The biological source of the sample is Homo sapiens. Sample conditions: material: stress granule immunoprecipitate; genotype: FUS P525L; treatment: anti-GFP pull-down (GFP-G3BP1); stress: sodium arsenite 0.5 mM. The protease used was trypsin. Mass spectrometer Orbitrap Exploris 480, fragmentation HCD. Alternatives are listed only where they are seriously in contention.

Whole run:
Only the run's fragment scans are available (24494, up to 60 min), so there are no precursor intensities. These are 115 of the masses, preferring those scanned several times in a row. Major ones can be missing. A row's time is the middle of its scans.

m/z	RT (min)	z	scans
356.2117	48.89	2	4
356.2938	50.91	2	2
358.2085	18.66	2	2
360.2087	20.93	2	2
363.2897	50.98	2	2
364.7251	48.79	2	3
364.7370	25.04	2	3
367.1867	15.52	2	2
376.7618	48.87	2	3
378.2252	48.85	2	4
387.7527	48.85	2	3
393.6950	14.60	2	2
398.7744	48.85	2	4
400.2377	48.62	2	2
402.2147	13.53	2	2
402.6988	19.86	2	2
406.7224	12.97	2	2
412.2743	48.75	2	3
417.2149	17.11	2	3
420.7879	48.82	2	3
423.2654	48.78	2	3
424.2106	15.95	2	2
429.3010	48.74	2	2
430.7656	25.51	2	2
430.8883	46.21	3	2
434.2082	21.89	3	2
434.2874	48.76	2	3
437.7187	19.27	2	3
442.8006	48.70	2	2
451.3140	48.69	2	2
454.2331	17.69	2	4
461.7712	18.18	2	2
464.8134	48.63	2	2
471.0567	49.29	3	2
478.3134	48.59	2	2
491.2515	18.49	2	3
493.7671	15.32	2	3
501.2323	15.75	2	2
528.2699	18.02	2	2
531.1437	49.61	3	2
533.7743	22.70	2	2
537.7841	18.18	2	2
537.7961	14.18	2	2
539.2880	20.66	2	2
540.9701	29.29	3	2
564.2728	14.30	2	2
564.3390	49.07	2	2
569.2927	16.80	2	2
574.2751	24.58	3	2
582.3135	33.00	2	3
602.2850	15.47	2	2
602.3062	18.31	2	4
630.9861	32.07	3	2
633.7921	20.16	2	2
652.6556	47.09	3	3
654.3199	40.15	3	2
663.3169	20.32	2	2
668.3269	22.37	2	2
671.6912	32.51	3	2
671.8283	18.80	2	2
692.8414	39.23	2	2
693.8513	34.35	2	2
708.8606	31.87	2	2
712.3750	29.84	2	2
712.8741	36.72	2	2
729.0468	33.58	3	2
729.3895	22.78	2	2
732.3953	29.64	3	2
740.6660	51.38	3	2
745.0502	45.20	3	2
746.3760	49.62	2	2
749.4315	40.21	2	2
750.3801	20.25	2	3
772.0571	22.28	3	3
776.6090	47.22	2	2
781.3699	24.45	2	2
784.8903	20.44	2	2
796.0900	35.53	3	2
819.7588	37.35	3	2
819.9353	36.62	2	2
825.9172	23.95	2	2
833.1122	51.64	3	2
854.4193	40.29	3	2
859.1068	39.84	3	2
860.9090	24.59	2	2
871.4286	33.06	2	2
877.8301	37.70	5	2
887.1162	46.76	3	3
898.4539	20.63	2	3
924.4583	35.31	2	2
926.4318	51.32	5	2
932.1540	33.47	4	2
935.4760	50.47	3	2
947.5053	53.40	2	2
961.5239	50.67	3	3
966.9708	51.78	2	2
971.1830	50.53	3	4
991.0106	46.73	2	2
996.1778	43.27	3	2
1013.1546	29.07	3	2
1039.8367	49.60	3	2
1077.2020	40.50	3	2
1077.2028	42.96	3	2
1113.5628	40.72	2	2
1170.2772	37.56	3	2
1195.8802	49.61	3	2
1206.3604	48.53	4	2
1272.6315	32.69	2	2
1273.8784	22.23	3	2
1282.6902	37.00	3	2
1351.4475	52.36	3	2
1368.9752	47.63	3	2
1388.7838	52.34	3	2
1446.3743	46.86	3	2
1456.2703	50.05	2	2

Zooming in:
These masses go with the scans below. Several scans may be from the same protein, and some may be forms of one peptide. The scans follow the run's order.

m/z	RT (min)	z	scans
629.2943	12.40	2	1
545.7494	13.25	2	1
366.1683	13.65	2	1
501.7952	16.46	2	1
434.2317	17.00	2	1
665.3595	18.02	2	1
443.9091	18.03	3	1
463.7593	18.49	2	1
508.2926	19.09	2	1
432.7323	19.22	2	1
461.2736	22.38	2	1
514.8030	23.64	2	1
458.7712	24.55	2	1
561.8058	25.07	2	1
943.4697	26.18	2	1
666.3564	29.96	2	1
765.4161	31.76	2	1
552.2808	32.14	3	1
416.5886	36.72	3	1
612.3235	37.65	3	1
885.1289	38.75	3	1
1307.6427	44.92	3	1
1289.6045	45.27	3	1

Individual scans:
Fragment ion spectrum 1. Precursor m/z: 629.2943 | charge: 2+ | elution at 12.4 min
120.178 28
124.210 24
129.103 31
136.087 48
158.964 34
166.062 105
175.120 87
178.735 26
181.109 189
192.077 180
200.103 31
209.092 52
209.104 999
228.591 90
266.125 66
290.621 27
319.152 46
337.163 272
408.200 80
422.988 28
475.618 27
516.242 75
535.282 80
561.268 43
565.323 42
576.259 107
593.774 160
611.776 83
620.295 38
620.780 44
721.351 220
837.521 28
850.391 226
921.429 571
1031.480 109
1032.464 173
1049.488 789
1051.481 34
Peptide call: AHQAEGESSSVR
Confidence: confident
Alternative assignments: -
What each peak is:
* 209.104 = b(2)
* 1049.488 = y(10)
* 921.429 = y(9)
* 337.163 = b(3)
* 850.391 = y(8)
* 721.351 = y(7)
* 181.109 = a(2)
* 1032.464 = y(10)-NH3
* 593.774 = y(11)(2+)
* 1031.480 = y(10)-H2O
* 576.259 = b(6)-H2O
* 175.120 = y(1)
* 408.200 = b(4)
* 535.282 = y(5)
* 516.242 = y(10)-H2O(2+)
* 266.125 = internal HQ
* 319.152 = b(3)-H2O
* 620.780 = precursor-NH3(2+)
* 620.295 = precursor-H2O(2+)
* 200.103 = internal QA

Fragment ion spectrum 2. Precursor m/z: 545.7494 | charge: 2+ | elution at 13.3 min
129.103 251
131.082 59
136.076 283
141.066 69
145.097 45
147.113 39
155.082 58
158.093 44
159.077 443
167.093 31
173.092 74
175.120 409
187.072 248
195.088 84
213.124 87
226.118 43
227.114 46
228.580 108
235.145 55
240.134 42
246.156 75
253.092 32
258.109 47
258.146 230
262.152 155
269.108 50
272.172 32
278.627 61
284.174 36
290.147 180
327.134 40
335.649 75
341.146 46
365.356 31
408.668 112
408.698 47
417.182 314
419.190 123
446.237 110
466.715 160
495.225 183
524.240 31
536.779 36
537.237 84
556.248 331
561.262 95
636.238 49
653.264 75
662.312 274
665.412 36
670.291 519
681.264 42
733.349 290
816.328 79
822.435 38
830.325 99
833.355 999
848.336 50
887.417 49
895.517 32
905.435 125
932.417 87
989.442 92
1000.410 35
Peptide call: TGVYNHEDR
Confidence: confident
Alternative assignments: -
What each peak is:
* 833.355 = y(6)
* 670.291 = y(5)
* 159.077 = b(2)
* 175.120 = y(1)
* 556.248 = y(4)
* 417.182 = y(6)(2+)
* 136.076 = Y immonium
* 258.146 = b(3)
* 495.225 = y(8)(2+)
* 290.147 = y(2)
* 466.715 = y(7)(2+)
* 419.190 = y(3)
* 408.668 = y(6)-NH3(2+)
* 989.442 = y(8)
* 932.417 = y(7)
* 537.237 = precursor-NH3(2+)
* 816.328 = y(6)-NH3
* 653.264 = y(5)-NH3
* 335.649 = y(5)(2+)
* 141.066 = b(2)-H2O
* 278.627 = y(4)(2+)
* 131.082 = a(2)
* 158.093 = y(1)-NH3
* 240.134 = b(3)-H2O
* 327.134 = y(5)-NH3(2+)

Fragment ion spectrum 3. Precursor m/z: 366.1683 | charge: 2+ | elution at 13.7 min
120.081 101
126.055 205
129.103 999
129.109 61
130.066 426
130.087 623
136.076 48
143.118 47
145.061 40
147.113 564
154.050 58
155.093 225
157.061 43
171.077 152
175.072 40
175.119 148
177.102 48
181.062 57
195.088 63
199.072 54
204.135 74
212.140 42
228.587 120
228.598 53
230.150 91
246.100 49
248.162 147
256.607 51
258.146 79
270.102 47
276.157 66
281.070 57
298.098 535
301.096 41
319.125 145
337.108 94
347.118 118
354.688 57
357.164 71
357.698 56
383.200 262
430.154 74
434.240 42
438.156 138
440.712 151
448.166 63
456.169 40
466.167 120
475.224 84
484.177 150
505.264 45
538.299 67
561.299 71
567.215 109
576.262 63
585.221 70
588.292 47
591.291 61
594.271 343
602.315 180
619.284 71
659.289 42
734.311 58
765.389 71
Peptide call: DSSGHTK
Confidence: unlikely
Alternative assignments: -
What each peak is:
* 129.103 = y(1)-H2O
* 130.087 = y(1)-NH3
* 147.113 = y(1)
* 484.177 = b(5)
* 248.162 = y(2)
* 319.125 = a(4)
* 466.167 = b(5)-H2O
* 347.118 = b(4)
* 567.215 = b(6)-H2O
* 230.150 = y(2)-H2O
* 357.164 = precursor-H2O(2+)
* 585.221 = b(6)
* 175.072 = a(2)

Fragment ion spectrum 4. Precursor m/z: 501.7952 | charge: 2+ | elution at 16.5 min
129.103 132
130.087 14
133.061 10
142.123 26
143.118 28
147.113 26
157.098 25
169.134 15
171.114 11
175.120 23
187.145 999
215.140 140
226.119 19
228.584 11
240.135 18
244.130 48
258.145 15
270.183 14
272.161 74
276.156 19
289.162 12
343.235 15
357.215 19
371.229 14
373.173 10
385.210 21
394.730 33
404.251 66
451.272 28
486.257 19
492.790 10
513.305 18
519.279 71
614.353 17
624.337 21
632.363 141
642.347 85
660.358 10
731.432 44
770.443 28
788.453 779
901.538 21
Peptide call: TIGVIDKEK
Confidence: confident
Alternative assignments: -
What each peak is:
* 187.145 = a(2)
* 788.453 = y(7)
* 632.363 = y(5)
* 215.140 = b(2)
* 129.103 = y(1)-H2O
* 272.161 = b(3)
* 519.279 = y(4)
* 404.251 = y(3)
* 244.130 = internal DK
* 731.432 = y(6)
* 394.730 = y(7)(2+)
* 770.443 = y(7)-H2O
* 451.272 = y(8)(2+)
* 143.118 = internal IG-CO
* 147.113 = y(1)
* 157.098 = internal GV
* 385.210 = internal GVID
* 901.538 = y(8)
* 486.257 = internal IDKE
* 276.156 = y(2)
* 357.215 = y(6)-H2O(2+)
* 614.353 = y(5)-H2O
* 343.235 = a(4)
* 258.145 = y(2)-H2O
* 130.087 = y(1)-NH3
* 270.183 = internal IGV
* 371.229 = b(4)
* 171.114 = internal IG
* 373.173 = internal DKE
* 492.790 = precursor-H2O(2+)

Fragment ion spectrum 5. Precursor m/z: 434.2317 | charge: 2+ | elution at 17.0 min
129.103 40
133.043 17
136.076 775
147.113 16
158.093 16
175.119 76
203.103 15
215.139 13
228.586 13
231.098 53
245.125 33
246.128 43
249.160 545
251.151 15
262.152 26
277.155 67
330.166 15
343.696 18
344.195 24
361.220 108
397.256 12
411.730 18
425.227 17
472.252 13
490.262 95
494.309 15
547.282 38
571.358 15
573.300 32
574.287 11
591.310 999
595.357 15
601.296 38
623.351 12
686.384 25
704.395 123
Peptide call: YITEVSR
Confidence: confident
Alternative assignments: -
What each peak is:
* 591.310 = y(5)
* 136.076 = Y immonium
* 249.160 = a(2)
* 704.395 = y(6)
* 361.220 = y(3)
* 490.262 = y(4)
* 175.119 = y(1)
* 277.155 = b(2)
* 231.098 = internal TE
* 245.125 = y(2)-NH3
* 573.300 = y(5)-H2O
* 262.152 = y(2)
* 686.384 = y(6)-H2O
* 344.195 = y(3)-NH3
* 343.696 = y(6)-H2O(2+)
* 425.227 = precursor-H2O(2+)
* 158.093 = y(1)-NH3
* 330.166 = internal TEV
* 203.103 = internal TE-CO
* 472.252 = y(4)-H2O
* 215.139 = internal IT
* 574.287 = y(5)-NH3

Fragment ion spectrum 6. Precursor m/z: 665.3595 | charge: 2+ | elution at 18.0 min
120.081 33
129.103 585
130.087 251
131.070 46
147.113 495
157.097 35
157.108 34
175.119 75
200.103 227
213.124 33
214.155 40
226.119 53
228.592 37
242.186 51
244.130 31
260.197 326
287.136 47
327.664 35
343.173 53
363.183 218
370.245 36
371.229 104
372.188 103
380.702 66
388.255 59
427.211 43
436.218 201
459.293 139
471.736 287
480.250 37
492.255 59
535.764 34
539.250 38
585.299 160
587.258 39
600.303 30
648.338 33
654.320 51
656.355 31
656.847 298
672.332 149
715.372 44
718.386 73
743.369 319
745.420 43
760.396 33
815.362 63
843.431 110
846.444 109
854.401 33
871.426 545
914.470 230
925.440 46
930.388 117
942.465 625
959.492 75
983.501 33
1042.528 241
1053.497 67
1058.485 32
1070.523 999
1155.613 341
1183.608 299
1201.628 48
Peptide call: RGELESAQAQIK
Confidence: confident
Alternative assignments: -
What each peak is:
* 1070.523 = b(10)
* 942.465 = b(9)
* 129.103 = y(1)-H2O
* 871.426 = b(8)
* 147.113 = y(1)
* 1155.613 = a(11)
* 260.197 = y(2)
* 743.369 = b(7)
* 1183.608 = b(11)
* 656.847 = precursor-NH3(2+)
* 471.736 = b(9)(2+)
* 130.087 = y(1)-NH3
* 1042.528 = a(10)
* 914.470 = a(9)
* 200.103 = internal AQ
* 363.183 = b(7)-H2O(2+)
* 436.218 = b(8)(2+)
* 585.299 = b(5)
* 672.332 = b(6)
* 459.293 = y(4)
* 843.431 = a(8)
* 371.229 = y(3)-NH3
* 372.188 = b(7)(2+)
* 1053.497 = b(10)-NH3
* 388.255 = y(3)
* 343.173 = b(3)
* 654.320 = b(6)-H2O
* 242.186 = y(2)-H2O
* 287.136 = internal SAQ
* 925.440 = b(9)-NH3
* 715.372 = a(7)
* 427.211 = b(8)-H2O(2+)
* 745.420 = y(7)
* 370.245 = y(3)-H2O
* 327.664 = b(6)-H2O(2+)
* 535.764 = b(10)(2+)
* 854.401 = b(8)-NH3
* 656.355 = precursor-H2O(2+)

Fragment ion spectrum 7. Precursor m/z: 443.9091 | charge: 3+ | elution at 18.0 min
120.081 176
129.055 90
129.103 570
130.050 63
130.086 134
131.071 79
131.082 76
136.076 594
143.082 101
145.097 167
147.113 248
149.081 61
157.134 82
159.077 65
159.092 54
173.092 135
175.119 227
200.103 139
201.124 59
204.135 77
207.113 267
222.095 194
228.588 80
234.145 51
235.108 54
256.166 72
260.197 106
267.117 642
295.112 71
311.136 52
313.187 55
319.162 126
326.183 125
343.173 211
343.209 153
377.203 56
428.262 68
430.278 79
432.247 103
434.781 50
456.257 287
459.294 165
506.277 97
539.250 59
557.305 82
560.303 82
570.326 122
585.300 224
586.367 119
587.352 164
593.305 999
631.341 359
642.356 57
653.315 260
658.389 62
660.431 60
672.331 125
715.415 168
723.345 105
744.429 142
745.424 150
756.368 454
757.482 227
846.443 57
Same neutral mass as scan 6, in a different charge state and at about the same time. Shared peaks include scan 6's b(3), b(5), b(6), y(1), y(2), y(4) and y(7).
Peptide call: RGELESAQAQIK
Confidence: confident
Alternative assignments: -
What each peak is:
* 129.103 = y(1)-H2O
* 456.257 = b(4)
* 147.113 = y(1)
* 585.300 = b(5)
* 343.173 = b(3)
* 459.294 = y(4)
* 587.352 = y(5)
* 745.424 = y(7)
* 130.086 = y(1)-NH3
* 672.331 = b(6)
* 570.326 = y(5)-NH3
* 260.197 = y(2)
* 557.305 = a(5)
* 428.262 = a(4)
* 658.389 = y(6)
Likely co-fragmented peptide: MYSYPAR, 2+, precursor 444.21. Ions: y(1) 175.119, b(2) 295.112, y(3) 343.209, y(4) 506.277, y(5) 593.305, y(6) 756.368

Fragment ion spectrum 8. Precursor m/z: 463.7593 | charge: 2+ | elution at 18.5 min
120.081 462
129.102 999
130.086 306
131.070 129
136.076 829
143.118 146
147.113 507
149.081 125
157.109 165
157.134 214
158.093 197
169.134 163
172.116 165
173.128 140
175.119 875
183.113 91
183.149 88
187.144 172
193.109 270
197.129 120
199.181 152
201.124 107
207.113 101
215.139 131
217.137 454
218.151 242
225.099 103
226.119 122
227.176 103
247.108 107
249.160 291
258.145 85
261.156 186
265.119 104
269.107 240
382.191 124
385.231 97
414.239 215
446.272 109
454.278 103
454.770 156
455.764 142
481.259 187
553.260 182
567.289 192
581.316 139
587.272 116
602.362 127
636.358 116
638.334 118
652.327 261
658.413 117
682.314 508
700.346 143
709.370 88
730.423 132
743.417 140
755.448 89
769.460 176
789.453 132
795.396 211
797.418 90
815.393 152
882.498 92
Peptide call: HMLVVEAK
Confidence: confident
Alternative assignments: -
What each peak is:
* 129.102 = y(1)-H2O
* 147.113 = y(1)
* 130.086 = y(1)-NH3
* 218.151 = y(2)
* 269.107 = b(2)
* 481.259 = b(4)
* 789.453 = y(7)
* 382.191 = b(3)
* 658.413 = y(6)
* 201.124 = y(2)-NH3
* 709.370 = b(6)

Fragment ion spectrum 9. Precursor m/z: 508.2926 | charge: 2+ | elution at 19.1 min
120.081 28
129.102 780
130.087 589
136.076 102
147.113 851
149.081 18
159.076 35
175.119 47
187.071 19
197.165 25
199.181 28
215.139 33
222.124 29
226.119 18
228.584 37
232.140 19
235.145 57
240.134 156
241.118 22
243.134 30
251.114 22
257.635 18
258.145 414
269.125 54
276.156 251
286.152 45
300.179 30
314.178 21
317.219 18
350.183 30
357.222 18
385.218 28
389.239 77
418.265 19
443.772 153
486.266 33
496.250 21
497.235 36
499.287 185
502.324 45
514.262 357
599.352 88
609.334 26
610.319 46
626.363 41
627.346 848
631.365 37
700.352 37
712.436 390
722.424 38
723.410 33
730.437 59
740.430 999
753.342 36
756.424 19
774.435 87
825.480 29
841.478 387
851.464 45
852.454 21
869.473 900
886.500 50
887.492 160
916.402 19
Peptide call: ERVELLEK
Confidence: confident
Alternative assignments: -
What each peak is:
* 740.430 = b(6)
* 869.473 = b(7)
* 147.113 = y(1)
* 627.346 = b(5)
* 129.102 = y(1)-H2O
* 130.087 = y(1)-NH3
* 258.145 = y(2)-H2O
* 712.436 = a(6)
* 841.478 = a(7)
* 514.262 = b(4)
* 276.156 = y(2)
* 499.287 = precursor-H2O(2+)
* 443.772 = y(7)(2+)
* 599.352 = a(5)
* 389.239 = y(3)
* 730.437 = y(6)
* 269.125 = b(2)-NH3
* 610.319 = b(5)-NH3
* 502.324 = y(4)
* 851.464 = b(7)-H2O
* 286.152 = b(2)
* 722.424 = b(6)-H2O
* 631.365 = y(5)
* 497.235 = b(4)-NH3
* 723.410 = b(6)-NH3
* 486.266 = a(4)
* 215.139 = internal EL-CO
* 243.134 = internal EL
* 385.218 = b(3)
* 609.334 = b(5)-H2O
* 314.178 = b(5)(2+)
* 496.250 = b(4)-H2O
* 852.454 = b(7)-NH3
* 257.635 = b(4)(2+)
* 357.222 = a(3)

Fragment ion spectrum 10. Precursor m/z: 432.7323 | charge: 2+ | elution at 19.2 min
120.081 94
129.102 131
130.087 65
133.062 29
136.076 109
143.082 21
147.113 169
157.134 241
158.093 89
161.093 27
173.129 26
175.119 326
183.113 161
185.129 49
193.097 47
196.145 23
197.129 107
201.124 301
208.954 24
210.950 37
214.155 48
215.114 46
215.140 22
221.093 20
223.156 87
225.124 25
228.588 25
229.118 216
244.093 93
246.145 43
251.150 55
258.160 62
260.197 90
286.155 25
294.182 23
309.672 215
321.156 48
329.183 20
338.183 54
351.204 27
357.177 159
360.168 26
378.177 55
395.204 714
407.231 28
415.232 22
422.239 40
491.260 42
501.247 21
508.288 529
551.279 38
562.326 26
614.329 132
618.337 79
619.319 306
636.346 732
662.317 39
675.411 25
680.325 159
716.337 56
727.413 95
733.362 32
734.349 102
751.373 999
Peptide call: LDQLGYR
Confidence: confident
Alternative assignments: -
What each peak is:
* 751.373 = y(6)
* 636.346 = y(5)
* 395.204 = y(3)
* 508.288 = y(4)
* 175.119 = y(1)
* 619.319 = y(5)-NH3
* 201.124 = a(2)
* 229.118 = b(2)
* 357.177 = b(3)
* 136.076 = Y immonium
* 734.349 = y(6)-NH3
* 244.093 = internal DQ
* 158.093 = y(1)-NH3
* 378.177 = y(3)-NH3
* 338.183 = y(2)
* 321.156 = y(2)-NH3
* 193.097 = internal GY-CO
* 491.260 = y(4)-NH3
* 733.362 = y(6)-H2O
* 221.093 = internal GY
* 329.183 = a(3)

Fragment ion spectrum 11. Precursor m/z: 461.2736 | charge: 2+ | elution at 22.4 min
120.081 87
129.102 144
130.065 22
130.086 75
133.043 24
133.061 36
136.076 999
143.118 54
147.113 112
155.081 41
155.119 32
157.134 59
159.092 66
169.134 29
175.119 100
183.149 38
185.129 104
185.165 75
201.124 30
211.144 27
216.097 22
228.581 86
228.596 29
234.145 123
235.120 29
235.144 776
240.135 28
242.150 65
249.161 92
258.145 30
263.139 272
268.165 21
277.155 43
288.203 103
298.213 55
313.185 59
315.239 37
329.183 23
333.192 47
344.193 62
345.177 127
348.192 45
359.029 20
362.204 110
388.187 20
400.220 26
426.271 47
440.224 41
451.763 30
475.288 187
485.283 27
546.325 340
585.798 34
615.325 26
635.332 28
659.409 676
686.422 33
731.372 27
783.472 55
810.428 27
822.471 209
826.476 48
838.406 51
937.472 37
Peptide call: VYLALQSK
Confidence: confident
Alternative assignments: -
What each peak is:
* 136.076 = Y immonium
* 235.144 = a(2)
* 659.409 = y(6)
* 546.325 = y(5)
* 263.139 = b(2)
* 822.471 = y(7)
* 475.288 = y(4)
* 129.102 = y(1)-H2O
* 345.177 = y(3)-NH3
* 234.145 = y(2)
* 147.113 = y(1)
* 362.204 = y(3)
* 185.129 = internal LA
* 249.161 = internal YL-CO
* 130.086 = y(1)-NH3
* 242.150 = internal LQ
* 344.193 = y(3)-H2O
* 157.134 = internal LA-CO
* 313.185 = internal ALQ
* 298.213 = internal LAL
* 426.271 = internal LALQ
* 348.192 = internal YLA
* 277.155 = internal YL
* 400.220 = internal ALQS
* 329.183 = internal LQS
* 216.097 = internal QS

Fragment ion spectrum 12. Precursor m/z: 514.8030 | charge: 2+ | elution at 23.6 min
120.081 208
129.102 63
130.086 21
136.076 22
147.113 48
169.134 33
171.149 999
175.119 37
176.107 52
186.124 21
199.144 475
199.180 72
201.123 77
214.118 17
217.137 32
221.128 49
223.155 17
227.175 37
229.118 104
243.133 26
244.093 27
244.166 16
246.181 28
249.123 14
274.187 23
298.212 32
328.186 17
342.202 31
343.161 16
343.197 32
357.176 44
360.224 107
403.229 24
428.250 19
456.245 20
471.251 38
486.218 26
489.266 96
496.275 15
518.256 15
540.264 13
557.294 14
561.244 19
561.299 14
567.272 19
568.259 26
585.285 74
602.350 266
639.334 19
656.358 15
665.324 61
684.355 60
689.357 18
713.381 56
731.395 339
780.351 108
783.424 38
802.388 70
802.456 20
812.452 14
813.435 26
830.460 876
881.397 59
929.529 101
Peptide call: VVVELENVK
Confidence: confident
Alternative assignments: -
What each peak is:
* 171.149 = a(2)
* 830.460 = y(7)
* 199.144 = b(2)
* 731.395 = y(6)
* 602.350 = y(5)
* 360.224 = y(3)
* 229.118 = internal VE
* 929.529 = y(8)
* 489.266 = y(4)
* 201.123 = internal VE-CO
* 129.102 = y(1)-H2O
* 713.381 = y(6)-H2O
* 147.113 = y(1)
* 357.176 = internal LEN
* 471.251 = y(4)-H2O
* 783.424 = b(7)
* 298.212 = b(3)
* 343.197 = y(3)-NH3
* 342.202 = internal VEL
* 246.181 = y(2)
* 244.093 = internal EN
* 486.218 = internal ELEN
* 813.435 = y(7)-NH3
* 243.133 = internal EL
* 186.124 = internal NV-CO
* 130.086 = y(1)-NH3
* 456.245 = internal LENV
* 328.186 = internal VVE
* 214.118 = internal NV
* 343.161 = internal ENV
* 812.452 = y(7)-H2O

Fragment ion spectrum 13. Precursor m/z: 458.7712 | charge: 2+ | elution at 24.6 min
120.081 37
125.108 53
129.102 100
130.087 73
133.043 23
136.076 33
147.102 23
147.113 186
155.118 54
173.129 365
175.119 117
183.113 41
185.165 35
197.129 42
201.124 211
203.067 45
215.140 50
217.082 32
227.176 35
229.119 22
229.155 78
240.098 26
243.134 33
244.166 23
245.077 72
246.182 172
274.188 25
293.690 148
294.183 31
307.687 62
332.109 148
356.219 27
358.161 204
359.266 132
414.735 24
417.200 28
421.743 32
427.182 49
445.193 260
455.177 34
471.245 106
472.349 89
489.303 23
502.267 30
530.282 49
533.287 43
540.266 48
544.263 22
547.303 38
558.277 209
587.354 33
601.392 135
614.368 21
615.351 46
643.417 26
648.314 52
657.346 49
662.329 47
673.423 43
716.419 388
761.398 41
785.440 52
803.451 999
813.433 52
Peptide call: LSDELLVK
Confidence: confident
Alternative assignments: -
What each peak is:
* 803.451 = y(7)
* 716.419 = y(6)
* 173.129 = a(2)
* 445.193 = b(4)
* 201.124 = b(2)
* 558.277 = b(5)
* 358.161 = internal DEL
* 147.113 = y(1)
* 246.182 = y(2)
* 332.109 = internal SDE
* 601.392 = y(5)
* 359.266 = y(3)
* 471.245 = internal DELL
* 129.102 = y(1)-H2O
* 472.349 = y(4)
* 229.155 = y(2)-NH3
* 130.087 = y(1)-NH3
* 245.077 = internal DE
* 785.440 = y(7)-H2O
* 215.140 = internal EL-CO
* 427.182 = b(4)-H2O
* 530.282 = a(5)
* 540.266 = b(5)-H2O
* 203.067 = internal SD
* 183.113 = b(2)-H2O
* 227.176 = internal LL
* 243.134 = internal EL
* 217.082 = internal DE-CO
* 417.200 = a(4)
* 356.219 = internal ELL

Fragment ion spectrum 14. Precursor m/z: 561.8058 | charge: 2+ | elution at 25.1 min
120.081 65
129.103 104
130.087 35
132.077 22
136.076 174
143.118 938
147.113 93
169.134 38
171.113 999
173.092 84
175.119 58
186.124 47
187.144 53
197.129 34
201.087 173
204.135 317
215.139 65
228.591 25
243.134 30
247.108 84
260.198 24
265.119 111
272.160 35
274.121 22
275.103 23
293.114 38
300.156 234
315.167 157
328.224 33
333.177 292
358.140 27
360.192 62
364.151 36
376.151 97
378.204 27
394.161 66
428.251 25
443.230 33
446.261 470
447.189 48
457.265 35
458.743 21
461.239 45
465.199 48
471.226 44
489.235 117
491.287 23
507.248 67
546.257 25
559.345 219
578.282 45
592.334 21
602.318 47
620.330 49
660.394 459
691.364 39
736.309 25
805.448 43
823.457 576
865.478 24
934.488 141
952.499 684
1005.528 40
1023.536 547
Peptide call: VAEYTILEGK
Confidence: confident
Alternative assignments: -
What each peak is:
* 171.113 = b(2)
* 143.118 = a(2)
* 952.499 = y(8)
* 823.457 = y(7)
* 1023.536 = y(9)
* 446.261 = y(4)
* 660.394 = y(6)
* 204.135 = y(2)
* 333.177 = y(3)
* 300.156 = b(3)
* 559.345 = y(5)
* 136.076 = Y immonium
* 201.087 = internal AE
* 315.167 = y(3)-H2O
* 934.488 = y(8)-H2O
* 265.119 = internal YT
* 129.103 = y(1)-H2O
* 376.151 = internal EYT-H2O
* 147.113 = y(1)
* 173.092 = internal AE-CO
* 247.108 = internal YT-H2O
* 507.248 = internal EYTI
* 394.161 = internal EYT
* 215.139 = internal TI
* 360.192 = internal YTI-H2O
* 187.144 = internal TI-CO
* 465.199 = internal AEYT
* 186.124 = y(2)-H2O
* 805.448 = y(7)-H2O
* 1005.528 = y(9)-H2O
* 293.114 = internal EY
* 364.151 = internal AEY
* 272.160 = a(3)
* 457.265 = internal TILE
* 130.087 = y(1)-NH3
* 197.129 = internal TI-H2O
* 328.224 = internal TIL
* 243.134 = internal LE
* 378.204 = internal YTI
* 546.257 = b(5)-H2O
* 428.251 = y(4)-H2O
* 275.103 = internal EY-H2O
* 491.287 = internal YTIL

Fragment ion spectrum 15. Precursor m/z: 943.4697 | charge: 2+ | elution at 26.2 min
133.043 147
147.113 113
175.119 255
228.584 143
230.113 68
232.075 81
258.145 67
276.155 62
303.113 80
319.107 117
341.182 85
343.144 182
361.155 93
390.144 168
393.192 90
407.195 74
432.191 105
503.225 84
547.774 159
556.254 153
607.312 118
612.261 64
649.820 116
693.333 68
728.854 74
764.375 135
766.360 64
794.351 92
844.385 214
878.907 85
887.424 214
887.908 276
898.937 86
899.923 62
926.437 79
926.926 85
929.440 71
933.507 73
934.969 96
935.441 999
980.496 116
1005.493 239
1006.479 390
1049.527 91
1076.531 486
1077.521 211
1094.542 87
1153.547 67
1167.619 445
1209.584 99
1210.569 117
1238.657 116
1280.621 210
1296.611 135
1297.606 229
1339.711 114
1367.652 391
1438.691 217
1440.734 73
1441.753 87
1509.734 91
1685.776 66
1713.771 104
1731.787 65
Peptide call: ESTQTTAPHNIVSLMEK
Confidence: probable
Alternative assignments: -
What each peak is:
* 1167.619 = y(10)
* 607.312 = y(5)
* 1238.657 = y(11)
* 1339.711 = y(12)
* 147.113 = y(1)
* 407.195 = y(3)
* 933.507 = y(8)
* 258.145 = y(2)-H2O
* 276.155 = y(2)

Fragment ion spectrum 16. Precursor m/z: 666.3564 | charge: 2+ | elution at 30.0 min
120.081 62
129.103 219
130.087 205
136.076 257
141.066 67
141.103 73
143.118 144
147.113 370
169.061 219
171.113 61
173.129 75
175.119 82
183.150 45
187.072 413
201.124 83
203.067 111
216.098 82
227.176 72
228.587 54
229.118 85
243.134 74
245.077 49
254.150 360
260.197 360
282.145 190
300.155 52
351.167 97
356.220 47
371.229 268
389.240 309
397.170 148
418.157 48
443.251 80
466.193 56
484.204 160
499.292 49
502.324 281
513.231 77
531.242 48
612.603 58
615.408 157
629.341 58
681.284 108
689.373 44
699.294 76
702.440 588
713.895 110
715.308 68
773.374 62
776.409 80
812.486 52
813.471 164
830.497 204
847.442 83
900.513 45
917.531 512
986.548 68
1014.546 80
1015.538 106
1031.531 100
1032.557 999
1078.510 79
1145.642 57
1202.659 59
Peptide call: EGIDSQSLIELK
Confidence: confident
Alternative assignments: -
What each peak is:
* 1032.557 = y(9)
* 702.440 = y(6)
* 917.531 = y(8)
* 187.072 = b(2)
* 147.113 = y(1)
* 260.197 = y(2)
* 389.240 = y(3)
* 502.324 = y(4)
* 371.229 = y(3)-H2O
* 169.061 = b(2)-H2O
* 129.103 = y(1)-H2O
* 130.087 = y(1)-NH3
* 830.497 = y(7)
* 282.145 = b(3)-H2O
* 813.471 = y(7)-NH3
* 484.204 = b(5)-H2O
* 615.408 = y(5)
* 397.170 = b(4)-H2O
* 143.118 = internal GI-CO
* 203.067 = internal DS
* 1015.538 = y(9)-NH3
* 229.118 = internal ID
* 201.124 = internal SL
* 216.098 = internal SQ
* 1014.546 = y(9)-H2O
* 443.251 = internal SLIE
* 699.294 = b(7)-H2O
* 173.129 = internal SL-CO
* 243.134 = internal IE
* 227.176 = internal LI
* 171.113 = internal GI
* 1202.659 = y(11)
* 1145.642 = y(10)
* 812.486 = y(7)-H2O
* 300.155 = b(3)
* 418.157 = internal DSQS
* 356.220 = internal LIE
* 900.513 = y(8)-NH3

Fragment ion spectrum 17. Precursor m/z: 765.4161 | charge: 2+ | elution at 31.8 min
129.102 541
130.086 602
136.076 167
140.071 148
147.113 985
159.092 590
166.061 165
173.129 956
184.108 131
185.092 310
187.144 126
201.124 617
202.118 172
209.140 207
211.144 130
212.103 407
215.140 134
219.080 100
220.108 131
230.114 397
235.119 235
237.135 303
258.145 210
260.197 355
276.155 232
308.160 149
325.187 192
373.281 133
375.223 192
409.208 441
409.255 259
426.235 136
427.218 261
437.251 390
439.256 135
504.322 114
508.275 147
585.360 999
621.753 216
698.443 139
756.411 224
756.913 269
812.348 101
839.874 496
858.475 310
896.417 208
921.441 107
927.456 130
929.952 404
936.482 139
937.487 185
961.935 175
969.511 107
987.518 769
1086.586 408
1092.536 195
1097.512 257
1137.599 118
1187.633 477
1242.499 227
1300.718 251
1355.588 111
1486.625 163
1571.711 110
Peptide call: QTLTVEC(cam)LPLVEK
Confidence: confident
Alternative assignments: -
What each peak is:
* 585.360 = y(5)
* 147.113 = y(1)
* 173.129 = internal TV-CO
* 987.518 = y(8)
* 201.124 = internal TV
* 130.086 = y(1)-NH3
* 129.102 = y(1)-H2O
* 1187.633 = y(10)
* 1086.586 = y(9)
* 212.103 = b(2)-H2O
* 230.114 = b(2)
* 858.475 = y(7)
* 756.913 = precursor-H2O(2+) M+1
* 427.218 = b(4)-NH3
* 1300.718 = y(11)
* 276.155 = y(2)
* 756.411 = precursor-H2O(2+)
* 258.145 = y(2)-H2O
* 325.187 = b(3)-H2O
* 375.223 = y(3)
* 202.118 = a(2)
* 698.443 = y(6)
* 426.235 = b(4)-H2O
* 439.256 = internal PLVE
* 215.140 = internal TL
* 927.456 = b(8)-H2O
* 211.144 = internal LP
* 187.144 = internal TL-CO
* 1137.599 = b(10)-H2O
* 969.511 = y(8)-H2O

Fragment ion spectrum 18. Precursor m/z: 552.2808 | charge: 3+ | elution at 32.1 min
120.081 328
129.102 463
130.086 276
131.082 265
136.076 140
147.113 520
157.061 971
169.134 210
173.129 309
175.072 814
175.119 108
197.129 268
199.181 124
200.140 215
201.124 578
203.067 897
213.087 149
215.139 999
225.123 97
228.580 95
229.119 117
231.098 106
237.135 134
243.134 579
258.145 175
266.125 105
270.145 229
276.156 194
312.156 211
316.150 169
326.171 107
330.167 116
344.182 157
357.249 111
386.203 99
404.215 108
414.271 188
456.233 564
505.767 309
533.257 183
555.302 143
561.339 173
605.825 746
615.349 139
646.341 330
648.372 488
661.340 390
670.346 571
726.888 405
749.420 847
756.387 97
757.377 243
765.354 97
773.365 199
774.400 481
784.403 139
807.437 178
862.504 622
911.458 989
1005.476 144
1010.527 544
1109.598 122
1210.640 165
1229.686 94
Peptide call: SDLETVVHQLEQEK
Confidence: confident
Alternative assignments: -
What each peak is:
* 911.458 = y(7)
* 203.067 = b(2)
* 175.072 = a(2)
* 605.825 = y(10)(2+)
* 201.124 = internal TV
* 670.346 = y(11)(2+)
* 456.233 = y(7)(2+)
* 1010.527 = y(8)
* 147.113 = y(1)
* 774.400 = y(6)
* 129.102 = y(1)-H2O
* 726.888 = y(12)(2+)
* 661.340 = y(11)-H2O(2+)
* 646.341 = y(5)
* 173.129 = internal TV-CO
* 505.767 = y(8)(2+)
* 130.086 = y(1)-NH3
* 757.377 = y(6)-NH3
* 312.156 = internal ETV-H2O
* 276.156 = y(2)
* 533.257 = y(4)
* 258.145 = y(2)-H2O
* 316.150 = b(3)
* 1210.640 = y(10)
* 344.182 = internal LET
* 213.087 = internal ET-H2O
* 555.302 = y(9)(2+)
* 784.403 = y(13)(2+)
* 237.135 = internal VH
* 1109.598 = y(9)
* 229.119 = internal DL
* 330.167 = internal ETV
* 404.215 = y(3)
* 326.171 = internal LET-H2O
* 231.098 = internal ET
* 266.125 = internal HQ
* 386.203 = y(3)-H2O
* 756.387 = y(6)-H2O
Likely co-fragmented peptide: ELLTSFGPLK, 2+, precursor 552.82. Ions: b(2) 243.134, y(3) 357.249, y(4) 414.271, y(5) 561.339, y(6) 648.372, y(7) 749.420, y(8) 862.504

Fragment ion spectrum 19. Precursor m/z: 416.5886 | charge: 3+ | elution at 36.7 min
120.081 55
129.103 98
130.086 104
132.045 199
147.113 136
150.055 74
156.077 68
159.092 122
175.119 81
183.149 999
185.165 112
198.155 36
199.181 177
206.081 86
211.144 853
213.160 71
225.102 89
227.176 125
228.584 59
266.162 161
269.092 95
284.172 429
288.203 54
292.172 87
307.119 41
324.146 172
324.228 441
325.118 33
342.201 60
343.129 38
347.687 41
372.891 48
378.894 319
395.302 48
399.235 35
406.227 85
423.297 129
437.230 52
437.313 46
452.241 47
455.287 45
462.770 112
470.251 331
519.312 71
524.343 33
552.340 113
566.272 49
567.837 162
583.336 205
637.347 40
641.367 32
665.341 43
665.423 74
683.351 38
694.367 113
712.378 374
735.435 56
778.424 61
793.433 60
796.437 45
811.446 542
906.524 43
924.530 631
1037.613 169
Peptide call: IPLLVELWHK
Confidence: confident
Alternative assignments: -
What each peak is:
* 183.149 = a(2)
* 211.144 = b(2)
* 924.530 = y(7)
* 811.446 = y(6)
* 324.228 = b(3)
* 284.172 = y(2)
* 712.378 = y(5)
* 470.251 = y(3)
* 378.894 = y(9)(3+)
* 583.336 = y(4)
* 199.181 = internal LL-CO
* 324.146 = internal WH
* 1037.613 = y(8)
* 567.837 = y(9)(2+)
* 266.162 = y(2)-H2O
* 147.113 = y(1)
* 423.297 = internal PLLV
* 227.176 = internal LL
* 159.092 = W immonium
* 694.367 = y(5)-H2O
* 552.340 = internal PLLVE
* 185.165 = internal LV-CO
* 462.770 = y(7)(2+)
* 130.086 = y(1)-NH3
* 129.103 = y(1)-H2O
* 292.172 = y(4)(2+)
* 406.227 = y(6)(2+)
* 665.423 = b(6)
* 519.312 = y(8)(2+)
* 213.160 = internal LV
* 342.201 = internal LVE
* 793.433 = y(6)-H2O
* 437.230 = internal LWH
* 566.272 = internal ELWH
* 452.241 = y(3)-H2O
* 437.313 = b(4)
* 455.287 = internal LLVE
* 906.524 = y(7)-H2O
* 347.687 = y(5)-H2O(2+)

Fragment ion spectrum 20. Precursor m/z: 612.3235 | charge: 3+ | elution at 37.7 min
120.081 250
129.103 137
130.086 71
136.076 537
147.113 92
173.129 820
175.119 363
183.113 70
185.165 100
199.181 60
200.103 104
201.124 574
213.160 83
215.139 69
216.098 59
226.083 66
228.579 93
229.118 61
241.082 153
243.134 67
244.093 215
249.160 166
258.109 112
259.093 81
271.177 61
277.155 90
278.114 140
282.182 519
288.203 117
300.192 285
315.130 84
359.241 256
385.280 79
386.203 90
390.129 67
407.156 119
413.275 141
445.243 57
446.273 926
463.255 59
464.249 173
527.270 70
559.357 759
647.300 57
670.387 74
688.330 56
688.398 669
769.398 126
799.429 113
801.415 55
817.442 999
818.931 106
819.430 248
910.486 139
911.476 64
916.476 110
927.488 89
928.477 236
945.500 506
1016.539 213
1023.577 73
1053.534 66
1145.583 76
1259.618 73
Peptide call: LSVLYNEAQEELSALR
Confidence: confident
Alternative assignments: -
What each peak is:
* 817.442 = y(7)
* 446.273 = y(4)
* 173.129 = a(2)
* 559.357 = y(5)
* 688.398 = y(6)
* 201.124 = b(2)
* 136.076 = Y immonium
* 282.182 = b(3)-H2O
* 945.500 = y(8)
* 175.119 = y(1)
* 300.192 = b(3)
* 359.241 = y(3)
* 819.430 = b(7)
* 928.477 = y(8)-NH3
* 244.093 = internal NE
* 1016.539 = y(9)
* 464.249 = y(8)-H2O(2+)
* 249.160 = internal LY-CO
* 241.082 = internal EE-H2O
* 413.275 = b(4)
* 278.114 = internal YN
* 407.156 = internal YNE
* 288.203 = y(2)
* 799.429 = y(7)-H2O
* 258.109 = internal QE
* 200.103 = internal AQ
* 185.165 = internal VL-CO
* 277.155 = internal LY
* 927.488 = y(8)-H2O
* 315.130 = internal NEA
* 213.160 = internal VL
* 259.093 = internal EE
* 385.280 = a(4)
* 1145.583 = y(10)
* 670.387 = y(6)-H2O
* 1259.618 = y(11)
* 183.113 = b(2)-H2O
* 215.139 = internal EL-CO
* 243.134 = internal EL
* 226.083 = internal NE-H2O
* 271.177 = y(2)-NH3
* 216.098 = internal NE-CO
* 463.255 = internal SVLY
* 801.415 = b(7)-H2O

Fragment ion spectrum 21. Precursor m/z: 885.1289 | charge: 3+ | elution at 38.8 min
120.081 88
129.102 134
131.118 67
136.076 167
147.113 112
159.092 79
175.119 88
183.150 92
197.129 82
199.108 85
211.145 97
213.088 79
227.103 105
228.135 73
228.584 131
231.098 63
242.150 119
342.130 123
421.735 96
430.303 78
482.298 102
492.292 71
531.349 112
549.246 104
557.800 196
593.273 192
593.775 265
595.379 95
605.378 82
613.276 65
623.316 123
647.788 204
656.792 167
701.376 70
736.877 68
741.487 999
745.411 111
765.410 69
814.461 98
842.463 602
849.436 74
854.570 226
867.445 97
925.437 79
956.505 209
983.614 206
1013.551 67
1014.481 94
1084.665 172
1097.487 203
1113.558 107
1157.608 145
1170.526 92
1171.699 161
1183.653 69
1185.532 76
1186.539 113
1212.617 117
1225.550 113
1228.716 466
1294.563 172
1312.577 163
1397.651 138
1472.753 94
Peptide call: LQIHLC(cam)C(cam)GDQSLGSTEIPLTGLLK
Confidence: confident
Alternative assignments: -
What each peak is:
* 741.487 = y(7)
* 1228.716 = y(12)
* 854.570 = y(8)
* 983.614 = y(9)
* 647.788 = b(11)-H2O(2+)
* 1097.487 = b(9)
* 1294.563 = b(11)-H2O
* 1084.665 = y(10)
* 656.792 = b(11)(2+)
* 1312.577 = b(11)
* 1171.699 = y(11)
* 129.102 = y(1)-H2O
* 242.150 = b(2)
* 1225.550 = b(10)
* 147.113 = y(1)
* 531.349 = y(5)
* 549.246 = b(9)(2+)
* 482.298 = internal PLTGL
* 211.145 = internal IP
* 595.379 = internal PLTGLL
* 183.150 = internal IP-CO
* 605.378 = b(5)
* 925.437 = b(7)
* 213.088 = internal TE-H2O
* 430.303 = y(4)
* 492.292 = b(4)
* 765.410 = b(6)
* 613.276 = b(10)(2+)
* 231.098 = internal TE

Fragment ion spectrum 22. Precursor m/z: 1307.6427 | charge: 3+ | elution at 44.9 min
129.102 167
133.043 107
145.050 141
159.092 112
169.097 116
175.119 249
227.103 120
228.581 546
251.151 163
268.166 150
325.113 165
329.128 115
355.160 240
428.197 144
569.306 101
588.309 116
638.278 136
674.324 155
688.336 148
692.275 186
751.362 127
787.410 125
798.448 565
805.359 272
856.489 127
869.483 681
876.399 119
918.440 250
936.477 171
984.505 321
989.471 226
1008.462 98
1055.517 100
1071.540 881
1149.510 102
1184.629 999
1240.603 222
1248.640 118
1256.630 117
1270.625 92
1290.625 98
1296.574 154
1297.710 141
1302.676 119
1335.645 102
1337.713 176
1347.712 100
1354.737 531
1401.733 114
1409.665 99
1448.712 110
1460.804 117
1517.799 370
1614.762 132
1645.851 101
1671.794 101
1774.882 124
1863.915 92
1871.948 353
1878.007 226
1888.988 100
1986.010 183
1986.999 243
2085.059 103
Peptide call: AMC(cam)TDLLLAC(cam)FIC(cam)PAVVNPEQYGIISDAPINEVAR
Confidence: confident
Alternative assignments: -
What each peak is:
* 1184.629 = y(11)
* 1071.540 = y(10)
* 869.483 = y(8)
* 798.448 = y(7)
* 1354.737 = y(13)
* 1517.799 = y(14)
* 1871.948 = y(17)
* 984.505 = y(9)
* 805.359 = b(7)
* 918.440 = b(8)
* 175.119 = y(1)
* 1986.999 = y(18) M+1
* 355.160 = internal PEQ
* 989.471 = b(9)
* 692.275 = b(6)
* 1986.010 = y(18)
* 1337.713 = y(13)-NH3
* 936.477 = y(17)(2+)
* 1296.574 = b(11)
* 268.166 = internal PAV
* 428.197 = internal C(cam)PAV
* 1297.710 = y(12)
* 1774.882 = y(16)
* 227.103 = internal PE
* 1256.630 = y(23)(2+)
* 588.309 = y(5)
* 169.097 = internal PA
* 329.128 = internal C(cam)PA
* 133.043 = C(cam) immonium
* 2085.059 = y(19)
* 1149.510 = b(10)
* 1645.851 = y(15)
* 1409.665 = b(12)

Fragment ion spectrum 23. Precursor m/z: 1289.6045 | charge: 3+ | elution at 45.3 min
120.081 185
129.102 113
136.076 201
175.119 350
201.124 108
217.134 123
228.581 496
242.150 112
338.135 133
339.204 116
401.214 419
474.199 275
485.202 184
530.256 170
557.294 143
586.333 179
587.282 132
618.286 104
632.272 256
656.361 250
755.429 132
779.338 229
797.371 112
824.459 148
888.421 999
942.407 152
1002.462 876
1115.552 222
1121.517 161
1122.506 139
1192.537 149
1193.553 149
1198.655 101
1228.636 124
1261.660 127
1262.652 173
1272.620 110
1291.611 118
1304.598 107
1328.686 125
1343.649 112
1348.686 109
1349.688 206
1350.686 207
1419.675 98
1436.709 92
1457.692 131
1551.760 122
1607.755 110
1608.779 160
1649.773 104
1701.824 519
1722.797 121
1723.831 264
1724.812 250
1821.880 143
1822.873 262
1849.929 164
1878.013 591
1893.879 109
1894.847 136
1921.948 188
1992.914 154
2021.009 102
Peptide call: QPEFFFYYSLLGNDVTNEPFNDLINPNFEPER picked at isotope +1
Confidence: likely
Alternative assignments: -
What each peak is:
* 888.421 = y(7)
* 1002.462 = y(8)
* 1701.824 = y(14)
* 401.214 = y(3)
* 175.119 = y(1)
* 474.199 = internal PFND
* 632.272 = b(5)-NH3
* 779.338 = b(6)-NH3
* 1115.552 = y(9)
* 136.076 = Y immonium
* 120.081 = F immonium
* 485.202 = b(4)-NH3
* 530.256 = y(4)
* 1121.517 = y(19)-H2O(2+)
* 942.407 = b(7)-NH3
* 1122.506 = b(8)
* 338.135 = b(3)-NH3
* 587.282 = internal PFNDL
* 1457.692 = y(12)
* 1228.636 = y(10)
* 1343.649 = y(11)
* 1272.620 = y(22)(2+)
* 201.124 = internal SL
* 1304.598 = b(10)-H2O

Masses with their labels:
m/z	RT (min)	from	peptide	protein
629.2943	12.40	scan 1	AHQAEGESSSVR	CEP135
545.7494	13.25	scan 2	TGVYNHEDR	CEP120
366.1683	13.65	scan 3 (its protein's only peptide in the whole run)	DSSGHTK (only a guess)	KALRN, if the peptide is right (rests on one peptide)
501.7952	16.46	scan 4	TIGVIDKEK	CEP135
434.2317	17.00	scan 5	YITEVSR	CEP135
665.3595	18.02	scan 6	RGELESAQAQIK	CEP135
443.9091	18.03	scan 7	RGELESAQAQIK	CEP135
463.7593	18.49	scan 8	HMLVVEAK	CEP120
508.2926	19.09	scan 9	ERVELLEK	CEP135 (or a close relative)
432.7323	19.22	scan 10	LDQLGYR	CEP135
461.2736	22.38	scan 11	VYLALQSK	CEP120
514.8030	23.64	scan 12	VVVELENVK	CEP135
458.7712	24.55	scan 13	LSDELLVK	CEP135
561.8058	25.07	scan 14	VAEYTILEGK	CEP120
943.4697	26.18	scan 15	ESTQTTAPHNIVSLMEK	CEP135
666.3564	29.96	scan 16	EGIDSQSLIELK	CEP120
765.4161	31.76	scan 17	QTLTVEC(cam)LPLVEK	CEP135
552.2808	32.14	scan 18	SDLETVVHQLEQEK	CEP135
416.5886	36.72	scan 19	IPLLVELWHK	CEP120
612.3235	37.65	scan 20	LSVLYNEAQEELSALR	CEP135
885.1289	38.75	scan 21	LQIHLC(cam)C(cam)GDQSLGSTEIPLTGLLK	CEP120
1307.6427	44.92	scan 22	AMC(cam)TDLLLAC(cam)FIC(cam)PAVVNPEQYGIISDAPINEVAR	GAPVD1
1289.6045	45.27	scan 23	QPEFFFYYSLLGNDVTNEPFNDLINPNFEPER picked at isotope +1 (uncertain)	CEP120, if the peptide is right

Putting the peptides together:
- Scans 1, 4, 5, 6, 7, 9, 10, 12, 13, 15, 17, 18 and 20: 12 peptides of Centrosomal protein of 135 kDa (CEP135, Q66GS9). These scans cover residues 16-35, 382-403, 536-551, 553-569, 691-702, 728-736, 858-864, 897-908, 923-930 and 1005-1013 of its 1140 residues. 1 of the peptides could also come from a close relative.
- Scans 2, 8, 11, 14, 16, 19 and 21: 7 peptides of Centrosomal protein of 120 kDa (CEP120, Q8N960). These scans cover residues 26-33, 261-292, 341-352, 528-537, 702-711 and 958-966 of its 986 residues. Scan 23 may belong here too.